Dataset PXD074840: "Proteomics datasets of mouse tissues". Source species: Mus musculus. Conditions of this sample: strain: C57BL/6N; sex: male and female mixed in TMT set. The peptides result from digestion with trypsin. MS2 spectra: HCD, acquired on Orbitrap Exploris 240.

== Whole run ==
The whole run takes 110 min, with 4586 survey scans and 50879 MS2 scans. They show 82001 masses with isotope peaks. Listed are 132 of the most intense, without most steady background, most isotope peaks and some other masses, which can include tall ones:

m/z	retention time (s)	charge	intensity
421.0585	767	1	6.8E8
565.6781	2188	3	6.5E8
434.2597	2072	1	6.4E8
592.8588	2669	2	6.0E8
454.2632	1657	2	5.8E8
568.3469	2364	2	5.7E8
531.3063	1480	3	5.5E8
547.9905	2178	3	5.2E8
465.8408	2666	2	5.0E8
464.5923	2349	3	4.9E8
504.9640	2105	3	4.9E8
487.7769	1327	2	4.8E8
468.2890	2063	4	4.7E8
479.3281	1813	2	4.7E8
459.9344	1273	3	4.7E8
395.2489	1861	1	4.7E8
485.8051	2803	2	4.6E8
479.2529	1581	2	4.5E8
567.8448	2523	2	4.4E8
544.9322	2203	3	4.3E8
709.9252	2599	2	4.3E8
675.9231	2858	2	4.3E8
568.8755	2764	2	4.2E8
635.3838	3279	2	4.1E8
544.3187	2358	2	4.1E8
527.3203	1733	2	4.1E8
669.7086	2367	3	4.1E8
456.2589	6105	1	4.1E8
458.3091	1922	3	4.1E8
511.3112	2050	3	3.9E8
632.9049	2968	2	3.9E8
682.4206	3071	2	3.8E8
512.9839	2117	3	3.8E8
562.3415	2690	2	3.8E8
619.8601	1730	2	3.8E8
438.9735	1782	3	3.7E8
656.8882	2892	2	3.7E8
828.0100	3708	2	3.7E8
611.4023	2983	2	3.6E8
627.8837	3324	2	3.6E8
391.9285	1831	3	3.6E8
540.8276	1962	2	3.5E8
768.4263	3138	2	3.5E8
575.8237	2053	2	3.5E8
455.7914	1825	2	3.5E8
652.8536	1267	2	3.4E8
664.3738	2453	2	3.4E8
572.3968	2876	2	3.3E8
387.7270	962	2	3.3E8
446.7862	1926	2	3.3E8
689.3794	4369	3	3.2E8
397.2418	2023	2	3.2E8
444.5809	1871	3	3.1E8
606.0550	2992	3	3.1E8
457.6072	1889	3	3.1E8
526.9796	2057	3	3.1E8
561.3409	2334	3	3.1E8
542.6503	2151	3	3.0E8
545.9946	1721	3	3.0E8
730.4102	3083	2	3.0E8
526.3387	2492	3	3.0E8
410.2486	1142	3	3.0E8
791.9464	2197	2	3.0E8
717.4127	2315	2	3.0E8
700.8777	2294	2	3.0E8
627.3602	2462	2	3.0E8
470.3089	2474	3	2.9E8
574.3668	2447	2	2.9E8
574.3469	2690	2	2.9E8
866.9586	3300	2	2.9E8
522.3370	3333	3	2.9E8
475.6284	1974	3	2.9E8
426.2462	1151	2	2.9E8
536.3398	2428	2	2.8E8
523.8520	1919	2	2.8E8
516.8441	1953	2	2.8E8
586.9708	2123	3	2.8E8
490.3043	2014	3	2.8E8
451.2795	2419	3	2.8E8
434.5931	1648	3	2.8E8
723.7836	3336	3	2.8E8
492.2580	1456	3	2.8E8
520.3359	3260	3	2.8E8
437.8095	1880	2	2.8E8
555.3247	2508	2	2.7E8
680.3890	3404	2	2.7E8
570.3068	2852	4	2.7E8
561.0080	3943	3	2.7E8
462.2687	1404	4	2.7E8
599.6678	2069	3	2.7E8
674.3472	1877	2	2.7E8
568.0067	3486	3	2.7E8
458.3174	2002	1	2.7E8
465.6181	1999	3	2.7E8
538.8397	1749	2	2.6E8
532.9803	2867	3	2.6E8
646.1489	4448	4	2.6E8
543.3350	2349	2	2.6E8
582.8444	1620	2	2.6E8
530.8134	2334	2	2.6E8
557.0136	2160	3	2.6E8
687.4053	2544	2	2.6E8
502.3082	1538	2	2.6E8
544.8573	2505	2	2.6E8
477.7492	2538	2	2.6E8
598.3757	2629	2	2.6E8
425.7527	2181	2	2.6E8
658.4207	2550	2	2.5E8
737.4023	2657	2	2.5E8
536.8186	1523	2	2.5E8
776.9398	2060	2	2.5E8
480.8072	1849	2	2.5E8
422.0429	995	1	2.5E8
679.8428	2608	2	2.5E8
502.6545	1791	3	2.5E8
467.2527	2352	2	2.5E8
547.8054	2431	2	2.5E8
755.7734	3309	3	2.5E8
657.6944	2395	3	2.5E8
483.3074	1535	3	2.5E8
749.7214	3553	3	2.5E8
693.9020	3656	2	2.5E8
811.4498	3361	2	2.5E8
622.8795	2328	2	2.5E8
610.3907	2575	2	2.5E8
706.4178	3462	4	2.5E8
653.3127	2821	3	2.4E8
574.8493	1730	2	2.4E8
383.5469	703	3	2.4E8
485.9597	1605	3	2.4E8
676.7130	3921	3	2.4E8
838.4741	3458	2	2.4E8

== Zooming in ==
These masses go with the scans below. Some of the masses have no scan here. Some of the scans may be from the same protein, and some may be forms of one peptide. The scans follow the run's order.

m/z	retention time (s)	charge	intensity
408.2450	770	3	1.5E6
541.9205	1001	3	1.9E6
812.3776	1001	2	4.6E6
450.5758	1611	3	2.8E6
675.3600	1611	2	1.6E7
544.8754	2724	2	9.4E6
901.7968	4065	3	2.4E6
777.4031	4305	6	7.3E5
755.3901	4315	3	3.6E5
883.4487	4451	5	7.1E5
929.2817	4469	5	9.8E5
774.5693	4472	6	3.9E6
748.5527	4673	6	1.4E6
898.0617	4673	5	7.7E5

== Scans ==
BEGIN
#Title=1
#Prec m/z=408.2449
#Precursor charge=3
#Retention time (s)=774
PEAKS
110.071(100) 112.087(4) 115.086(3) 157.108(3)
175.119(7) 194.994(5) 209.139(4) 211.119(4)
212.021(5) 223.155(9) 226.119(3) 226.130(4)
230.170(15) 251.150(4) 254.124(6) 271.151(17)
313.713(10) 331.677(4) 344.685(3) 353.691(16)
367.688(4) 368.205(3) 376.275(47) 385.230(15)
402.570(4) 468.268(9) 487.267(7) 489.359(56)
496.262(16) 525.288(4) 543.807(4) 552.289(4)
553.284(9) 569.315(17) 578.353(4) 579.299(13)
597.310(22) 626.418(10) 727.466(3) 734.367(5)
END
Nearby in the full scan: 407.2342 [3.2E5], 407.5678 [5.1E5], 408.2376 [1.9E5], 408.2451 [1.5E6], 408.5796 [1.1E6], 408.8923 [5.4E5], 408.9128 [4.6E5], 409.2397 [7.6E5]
Fragment ions: 110.071 (immonium H), 489.359 (y2), 376.275 (y1), 597.310 (b5), 271.151 (b2), 569.315 (a5), 496.262 (b4), 230.170 (intact tag), 579.299 (b5-H2O), 626.418 (y3), 313.713 (y3++), 468.268 (a4), 223.155 (internal HL-CO), 254.124 (b2-NH3), 734.367 (b6), 367.688 (b6++), 402.570 (prec-NH3+++), 112.087 (immonium R-NH3), 251.150 (internal HL), 226.119 (internal PQ), 727.466 (y4), 368.205 (b3)
Sequences that fit:
1. RNPQTHLK[TMT6plex]: 99%

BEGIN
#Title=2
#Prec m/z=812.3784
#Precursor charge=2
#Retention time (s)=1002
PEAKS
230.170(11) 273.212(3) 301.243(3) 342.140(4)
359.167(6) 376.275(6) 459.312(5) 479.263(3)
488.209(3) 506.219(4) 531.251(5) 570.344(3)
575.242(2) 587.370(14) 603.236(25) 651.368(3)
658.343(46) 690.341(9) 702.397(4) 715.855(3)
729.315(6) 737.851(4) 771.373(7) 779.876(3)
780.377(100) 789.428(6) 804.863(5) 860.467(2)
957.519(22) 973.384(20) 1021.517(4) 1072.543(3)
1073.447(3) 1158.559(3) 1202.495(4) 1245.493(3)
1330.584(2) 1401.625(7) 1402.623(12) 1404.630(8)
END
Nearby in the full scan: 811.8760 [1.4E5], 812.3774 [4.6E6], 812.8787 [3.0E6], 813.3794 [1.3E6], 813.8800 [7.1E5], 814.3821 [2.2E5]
Fragment ions: 780.377 (prec-CH4SO++), 658.343 (y10-CH4SO++), 603.236 (b5), 957.519 (y7-CH4SO), 973.384 (b9), 587.370 (y3-CH4SO), 230.170 (intact tag), 690.341 (y10++), 376.275 (y1), 789.428 (y5-CH4SO), 459.312 (y2-CH4SO), 1021.517 (y7), 702.397 (y4-CH4SO), 651.368 (y3), 488.209 (b4), 1072.543 (y8-CH4SO), 575.242 (a5), 860.467 (y6-CH4SO)
Sequences that fit:
1. [Acetyl]-SDSRDPASDQM[Oxidation]K[TMT6plex]: 90%

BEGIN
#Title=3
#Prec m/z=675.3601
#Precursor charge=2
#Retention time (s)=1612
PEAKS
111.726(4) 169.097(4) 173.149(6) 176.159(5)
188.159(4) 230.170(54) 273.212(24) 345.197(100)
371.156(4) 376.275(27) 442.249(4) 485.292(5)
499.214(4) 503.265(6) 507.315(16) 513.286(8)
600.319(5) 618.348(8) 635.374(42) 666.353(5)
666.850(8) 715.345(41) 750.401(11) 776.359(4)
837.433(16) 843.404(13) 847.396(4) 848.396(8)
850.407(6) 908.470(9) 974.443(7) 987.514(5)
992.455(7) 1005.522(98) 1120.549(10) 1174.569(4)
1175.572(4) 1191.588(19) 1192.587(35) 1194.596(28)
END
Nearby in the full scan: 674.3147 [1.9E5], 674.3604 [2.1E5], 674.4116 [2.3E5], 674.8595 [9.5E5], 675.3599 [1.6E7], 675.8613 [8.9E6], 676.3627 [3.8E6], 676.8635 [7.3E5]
Fragment ions: 345.197 (b1), 1005.522 (y7), 230.170 (intact tag), 635.374 (y3), 715.345 (b5), 376.275 (y1), 507.315 (y2), 837.433 (y5), 843.404 (b6), 750.401 (y4), 908.470 (y6), 618.348 (y3-NH3), 513.286 (b3), 666.850 (prec-NH3++), 974.443 (b7), 503.265 (y7++), 485.292 (a3), 600.319 (b4), 666.353 (prec-H2O++), 987.514 (y7-H2O), 371.156 (internal PASD), 442.249 (b2), 499.214 (internal PASDQ), 169.097 (internal PA)
Sequences that fit:
1. [TMT6plex]-DPASDQMK[TMT6plex]: 99%

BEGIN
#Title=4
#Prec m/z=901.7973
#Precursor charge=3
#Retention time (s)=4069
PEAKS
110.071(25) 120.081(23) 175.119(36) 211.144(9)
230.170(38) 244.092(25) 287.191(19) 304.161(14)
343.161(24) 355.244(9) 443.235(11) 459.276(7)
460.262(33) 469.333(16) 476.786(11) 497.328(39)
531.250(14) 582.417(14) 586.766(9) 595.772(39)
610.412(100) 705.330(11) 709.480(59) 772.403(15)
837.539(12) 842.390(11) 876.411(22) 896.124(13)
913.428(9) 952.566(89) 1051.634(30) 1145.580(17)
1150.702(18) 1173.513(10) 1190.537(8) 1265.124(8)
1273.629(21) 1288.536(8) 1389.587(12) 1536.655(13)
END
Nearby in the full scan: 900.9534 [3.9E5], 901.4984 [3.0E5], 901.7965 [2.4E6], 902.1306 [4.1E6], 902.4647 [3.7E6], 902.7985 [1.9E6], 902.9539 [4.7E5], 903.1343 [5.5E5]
Fragment ions: 610.412 (b4), 952.566 (b7), 709.480 (b5), 595.772 (y9++), 497.328 (b3), 230.170 (intact tag), 175.119 (y1), 460.262 (y3), 1051.634 (b8), 110.071 (immonium H), 244.092 (internal QD), 343.161 (internal VQD), 120.081 (immonium F), 876.411 (y14++), 287.191 (b1), 1150.702 (b9), 469.333 (a3), 531.250 (y8++), 304.161 (y2), 582.417 (a4), 896.124 (prec-NH3+++), 1536.655 (y12-NH3), 1389.587 (y11-NH3), 837.539 (b6), 705.330 (y5-NH3), 842.390 (y6-NH3), 443.235 (y3-NH3), 1173.513 (y9-NH3), 913.428 (y7-NH3), 586.766 (y9-H2O++), 211.144 (internal PL), 1265.124 (b20++), 1288.536 (y10-NH3), 1190.537 (y9)
Sequences that fit:
1. [TMT6plex]-GPLLVQDVVFTDEMAHFDRER: 99%

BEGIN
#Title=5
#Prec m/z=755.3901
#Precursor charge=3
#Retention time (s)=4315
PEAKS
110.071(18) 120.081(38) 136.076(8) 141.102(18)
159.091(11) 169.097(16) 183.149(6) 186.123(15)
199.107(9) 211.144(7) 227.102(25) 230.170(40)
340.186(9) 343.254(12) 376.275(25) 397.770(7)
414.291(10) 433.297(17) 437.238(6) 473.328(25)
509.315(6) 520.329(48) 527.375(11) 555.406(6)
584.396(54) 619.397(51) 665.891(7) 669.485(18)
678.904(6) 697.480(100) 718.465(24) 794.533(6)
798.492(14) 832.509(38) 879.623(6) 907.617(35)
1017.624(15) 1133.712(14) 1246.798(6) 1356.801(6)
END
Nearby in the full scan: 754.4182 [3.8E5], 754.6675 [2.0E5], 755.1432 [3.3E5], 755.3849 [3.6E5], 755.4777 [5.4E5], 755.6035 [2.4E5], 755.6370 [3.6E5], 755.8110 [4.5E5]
Fragment ions: -
Sequences that fit: not identified

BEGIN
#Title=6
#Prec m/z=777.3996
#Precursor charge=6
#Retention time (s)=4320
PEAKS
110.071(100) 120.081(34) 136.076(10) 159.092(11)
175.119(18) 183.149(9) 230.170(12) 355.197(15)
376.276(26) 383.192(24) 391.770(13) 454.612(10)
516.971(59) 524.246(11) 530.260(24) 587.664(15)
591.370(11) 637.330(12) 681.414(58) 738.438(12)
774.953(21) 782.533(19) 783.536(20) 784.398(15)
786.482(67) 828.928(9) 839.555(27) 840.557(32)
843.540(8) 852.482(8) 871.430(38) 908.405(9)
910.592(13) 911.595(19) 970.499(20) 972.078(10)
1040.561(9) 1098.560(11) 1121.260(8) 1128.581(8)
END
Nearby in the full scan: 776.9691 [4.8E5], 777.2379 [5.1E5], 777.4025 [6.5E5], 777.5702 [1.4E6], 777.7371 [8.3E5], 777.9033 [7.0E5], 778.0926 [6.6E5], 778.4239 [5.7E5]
Fragment ions: 110.071 (immonium H), 516.971 (b9+++), 871.430 (y7), 120.081 (immonium F), 774.953 (b9++), 970.499 (y8), 175.119 (y1), 587.664 (b11+++), 784.398 (y6), 230.170 (intact tag), 637.330 (y5), 524.246 (y4), 159.092 (immonium W), 1098.560 (y9)
Sequences that fit:
1. [TMT6plex]-RNPQTHLK[TMT6plex]DPDM[Oxidation]VWDFWSLRPESLHQVSFLFSDR with an M+1 precursor: 40%
2. [TMT6plex]-RN[Deamidated]PQTHLK[TMT6plex]DPDM[Oxidation]VWDFWSLRPESLHQVSFLFSDR: 30%
3. [TMT6plex]-RNPQ[Deamidated]THLK[TMT6plex]DPDM[Oxidation]VWDFWSLRPESLHQVSFLFSDR: 10%
4. [TMT6plex]-RNPQTHLK[TMT6plex]DPDM[Oxidation]VWDFWSLRPESLHQ[Deamidated]VSFLFSDR: 5%

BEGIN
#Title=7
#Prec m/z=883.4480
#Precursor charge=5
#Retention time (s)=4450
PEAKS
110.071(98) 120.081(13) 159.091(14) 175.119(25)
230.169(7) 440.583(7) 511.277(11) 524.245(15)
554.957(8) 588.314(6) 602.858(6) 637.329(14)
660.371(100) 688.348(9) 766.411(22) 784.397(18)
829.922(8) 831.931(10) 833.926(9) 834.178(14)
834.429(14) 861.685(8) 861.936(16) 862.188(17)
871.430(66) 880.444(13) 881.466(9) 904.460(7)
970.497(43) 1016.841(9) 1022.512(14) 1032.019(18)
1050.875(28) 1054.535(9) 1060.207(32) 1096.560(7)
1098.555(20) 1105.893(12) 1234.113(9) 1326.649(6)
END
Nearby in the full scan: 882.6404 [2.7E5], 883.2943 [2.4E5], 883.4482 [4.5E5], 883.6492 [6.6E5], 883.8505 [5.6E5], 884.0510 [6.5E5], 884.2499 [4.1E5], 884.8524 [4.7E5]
Fragment ions: 660.371 (b9++), 110.071 (immonium H), 871.430 (y7), 970.497 (y8), 1060.207 (b24+++), 175.119 (y1), 766.411 (b11++), 1098.555 (y9), 1032.019 (b15++), 784.397 (y6), 524.245 (y4), 1022.512 (b23+++), 637.329 (y5), 159.091 (immonium W), 120.081 (immonium F), 1105.893 (b25+++), 511.277 (b11+++), 831.931 (b12++), 881.466 (b13++), 688.348 (b15+++), 554.957 (b12+++), 230.169 (intact tag), 440.583 (b9+++), 602.858 (b8++), 1326.649 (y21++)
Sequences that fit:
1. RNPQTHLK[TMT6plex]DPDMVWDFWSLRPESLHQVSFLFSDR: 90%

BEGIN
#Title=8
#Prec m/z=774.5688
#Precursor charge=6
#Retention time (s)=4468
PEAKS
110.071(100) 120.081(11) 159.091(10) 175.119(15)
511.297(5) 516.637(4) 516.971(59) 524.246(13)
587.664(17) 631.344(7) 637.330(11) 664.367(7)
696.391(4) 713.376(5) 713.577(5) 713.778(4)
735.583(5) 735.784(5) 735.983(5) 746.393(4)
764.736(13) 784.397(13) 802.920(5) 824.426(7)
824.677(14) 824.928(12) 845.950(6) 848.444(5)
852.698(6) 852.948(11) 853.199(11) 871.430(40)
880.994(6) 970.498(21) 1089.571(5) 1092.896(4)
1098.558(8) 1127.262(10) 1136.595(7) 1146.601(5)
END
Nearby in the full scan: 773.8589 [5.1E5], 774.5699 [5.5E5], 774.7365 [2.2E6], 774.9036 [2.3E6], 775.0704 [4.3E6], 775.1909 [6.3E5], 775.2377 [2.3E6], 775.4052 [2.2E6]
Against scan 7, the neutral mass is about 229.17 Da heavier. The peaks in common include that scan's y1, y4, y5, y6, y7, y8 and y9. Moved by the same mass, divided by the ion's charge: scan 7's b9+++ to 516.971, b11++ to 880.994, b11+++ to 587.664, b12+++ to 631.344, b15++ to 1146.601.
Fragment ions: 110.071 (immonium H), 516.971 (b9+++), 871.430 (y7), 970.498 (y8), 587.664 (b11+++), 175.119 (y1), 764.736 (b15+++), 524.246 (y4), 784.397 (y6), 120.081 (immonium F), 637.330 (y5), 159.091 (immonium W), 1098.558 (y9), 631.344 (b12+++), 1136.595 (b24+++), 664.367 (b13+++), 880.994 (b11++), 1146.601 (b15++)
Sequences that fit:
1. [TMT6plex]-RNPQTHLK[TMT6plex]DPDMVWDFWSLRPESLHQVSFLFSDR: 90%

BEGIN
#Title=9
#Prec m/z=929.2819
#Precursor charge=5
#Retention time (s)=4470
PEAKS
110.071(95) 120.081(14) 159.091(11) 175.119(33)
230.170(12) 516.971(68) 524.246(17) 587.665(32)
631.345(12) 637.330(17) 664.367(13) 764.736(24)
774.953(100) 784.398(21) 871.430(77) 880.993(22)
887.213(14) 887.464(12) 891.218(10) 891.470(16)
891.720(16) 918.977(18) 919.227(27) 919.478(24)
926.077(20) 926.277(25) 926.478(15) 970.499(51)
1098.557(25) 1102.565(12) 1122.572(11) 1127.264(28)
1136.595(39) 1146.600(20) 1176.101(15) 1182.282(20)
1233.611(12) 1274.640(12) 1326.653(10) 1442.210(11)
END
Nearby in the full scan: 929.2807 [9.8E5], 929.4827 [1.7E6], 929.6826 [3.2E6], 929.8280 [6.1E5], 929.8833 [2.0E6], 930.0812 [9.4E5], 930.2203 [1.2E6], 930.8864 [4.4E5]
Same neutral mass as scan 8, at another charge and at about the same time. Shared peaks include that scan's b24+++, y1, y4, y5, y6, y7, y8 and y9.
Fragment ions: 774.953 (b9++), 110.071 (immonium H), 871.430 (y7), 516.971 (b9+++), 970.499 (y8), 1136.595 (b24+++), 175.119 (y1), 587.665 (b11+++), 1098.557 (y9), 764.736 (b15+++), 880.993 (b11++), 784.398 (y6), 1146.600 (b15++), 1182.282 (b25+++), 637.330 (y5), 524.246 (y4), 1176.101 (y19++), 120.081 (immonium F), 664.367 (b13+++), 230.170 (intact tag), 631.345 (b12+++), 1102.565 (y18++), 1233.611 (y20++), 159.091 (immonium W), 1326.653 (y21++)
Sequences that fit:
1. [TMT6plex]-RNPQTHLK[TMT6plex]DPDMVWDFWSLRPESLHQVSFLFSDR: 90%

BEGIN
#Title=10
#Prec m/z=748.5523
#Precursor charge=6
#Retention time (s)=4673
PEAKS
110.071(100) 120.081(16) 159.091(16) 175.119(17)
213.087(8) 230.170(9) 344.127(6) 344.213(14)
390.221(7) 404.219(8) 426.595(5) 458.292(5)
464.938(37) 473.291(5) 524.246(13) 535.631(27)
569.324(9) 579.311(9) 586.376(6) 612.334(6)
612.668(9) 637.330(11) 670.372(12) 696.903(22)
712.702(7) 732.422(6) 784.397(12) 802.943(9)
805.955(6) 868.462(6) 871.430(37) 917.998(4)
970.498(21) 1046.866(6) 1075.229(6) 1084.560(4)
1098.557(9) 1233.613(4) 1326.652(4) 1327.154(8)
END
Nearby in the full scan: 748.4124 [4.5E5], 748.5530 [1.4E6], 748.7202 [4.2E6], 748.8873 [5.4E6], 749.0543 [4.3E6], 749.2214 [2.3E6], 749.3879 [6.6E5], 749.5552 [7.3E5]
Relative to scan 7, the neutral mass is about 73.07 Da heavier. Shared peaks include scan 7's y1, y4, y5, y6, y7, y8, y9 and y21++. Moved by the same mass, divided by the ion's charge: scan 7's b9++ to 696.903 (b8++ here), b9+++ to 464.938 (b8+++ here), b11++ to 802.943 (b10++ here), b11+++ to 535.631 (b10+++ here), b12++ to 868.462 (b11++ here).
Fragment ions: 110.071 (immonium H), 464.938 (b8+++), 871.430 (y7), 535.631 (b10+++), 696.903 (b8++), 970.498 (y8), 175.119 (y1), 159.091 (immonium W), 120.081 (immonium F), 344.213 (b1), 524.246 (y4), 670.372 (b4), 784.397 (y6), 637.330 (y5), 579.311 (b11+++), 569.324 (b3), 802.943 (b10++), 1098.557 (y9), 230.170 (intact tag), 612.668 (b12+++ 13C), 1327.154 (y21++ 13C), 213.087 (internal DP), 404.219 (b5++), 712.702 (b14+++), 586.376 (internal LK[TMT6plex]D), 612.334 (b12+++), 344.127 (internal PDM), 1046.866 (b22+++), 868.462 (b11++), 426.595 (b7+++), 473.291 (internal K[TMT6plex]D), 917.998 (b12++), 1326.652 (y21++), 1233.613 (y20++), 1084.560 (b23+++)
Sequences that fit:
1. [TMT6plex]-NPQTHLK[TMT6plex]DPDMVWDFWSLRPESLHQVSFLFSDR: 99%

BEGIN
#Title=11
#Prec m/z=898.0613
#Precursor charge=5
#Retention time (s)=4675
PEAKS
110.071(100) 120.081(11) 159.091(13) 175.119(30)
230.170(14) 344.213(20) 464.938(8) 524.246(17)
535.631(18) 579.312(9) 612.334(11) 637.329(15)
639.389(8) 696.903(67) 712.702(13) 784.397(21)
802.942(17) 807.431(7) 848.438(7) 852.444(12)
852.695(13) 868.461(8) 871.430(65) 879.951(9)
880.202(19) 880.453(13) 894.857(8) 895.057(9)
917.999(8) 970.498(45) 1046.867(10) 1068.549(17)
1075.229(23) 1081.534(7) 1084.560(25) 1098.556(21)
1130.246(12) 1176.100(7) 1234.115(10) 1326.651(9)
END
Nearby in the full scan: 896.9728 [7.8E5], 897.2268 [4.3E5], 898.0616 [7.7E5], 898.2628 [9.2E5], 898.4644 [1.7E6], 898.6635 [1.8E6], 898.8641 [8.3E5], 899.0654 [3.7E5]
The same neutral mass as scan 10, in a different charge state and at about the same time. Recurring here: that scan's y1, y4, y5, y6, y7, y8, y9 and y21++.
Fragment ions: 110.071 (immonium H), 696.903 (b8++), 871.430 (y7), 970.498 (y8), 175.119 (y1), 1084.560 (b23+++), 784.397 (y6), 1098.556 (y9), 344.213 (b1), 535.631 (b10+++), 802.942 (b10++), 524.246 (y4), 1068.549 (b14++), 637.329 (y5), 230.170 (intact tag), 159.091 (immonium W), 712.702 (b14+++), 1130.246 (b24+++), 612.334 (b12+++), 120.081 (immonium F), 1046.867 (b22+++), 579.312 (b11+++), 1326.651 (y21++), 917.999 (b12++), 868.461 (b11++), 464.938 (b8+++), 639.389 (b7++), 1176.100 (y19++), 807.431 (b5), 1081.534 (y9-NH3)
Sequences that fit:
1. [TMT6plex]-NPQTHLK[TMT6plex]DPDMVWDFWSLRPESLHQVSFLFSDR: 99%

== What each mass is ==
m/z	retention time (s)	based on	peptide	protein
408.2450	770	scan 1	RNPQTHLK[TMT6plex]	Cat
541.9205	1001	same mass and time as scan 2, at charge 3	[Acetyl]-SDSRDPASDQM[Oxidation]K[TMT6plex]	Cat
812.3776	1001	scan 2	[Acetyl]-SDSRDPASDQM[Oxidation]K[TMT6plex]	Cat
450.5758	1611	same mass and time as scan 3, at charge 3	[TMT6plex]-DPASDQMK[TMT6plex]	Cat
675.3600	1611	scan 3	[TMT6plex]-DPASDQMK[TMT6plex]	Cat
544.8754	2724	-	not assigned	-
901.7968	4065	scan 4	[TMT6plex]-GPLLVQDVVFTDEMAHFDRER	Cat
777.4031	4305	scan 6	[TMT6plex]-RNPQTHLK[TMT6plex]DPDM[Oxidation]VWDFWSLRPESLHQVSFLFSDR with an M+1 precursor (uncertain)	Cat
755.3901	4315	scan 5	not assigned	-
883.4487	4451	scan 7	RNPQTHLK[TMT6plex]DPDMVWDFWSLRPESLHQVSFLFSDR	Cat
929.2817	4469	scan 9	[TMT6plex]-RNPQTHLK[TMT6plex]DPDMVWDFWSLRPESLHQVSFLFSDR	Cat
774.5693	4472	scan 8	[TMT6plex]-RNPQTHLK[TMT6plex]DPDMVWDFWSLRPESLHQVSFLFSDR	Cat
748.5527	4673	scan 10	[TMT6plex]-NPQTHLK[TMT6plex]DPDMVWDFWSLRPESLHQVSFLFSDR	Cat
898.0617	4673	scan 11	[TMT6plex]-NPQTHLK[TMT6plex]DPDMVWDFWSLRPESLHQVSFLFSDR	Cat

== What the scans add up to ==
- Scans 1, 2, 3, 4, 6, 7, 8, 9, 10 and 11: 6 peptides of Catalase (Cat, P24270). These scans cover residues 2-13, 48-68 and 170-203 of its 527 residues.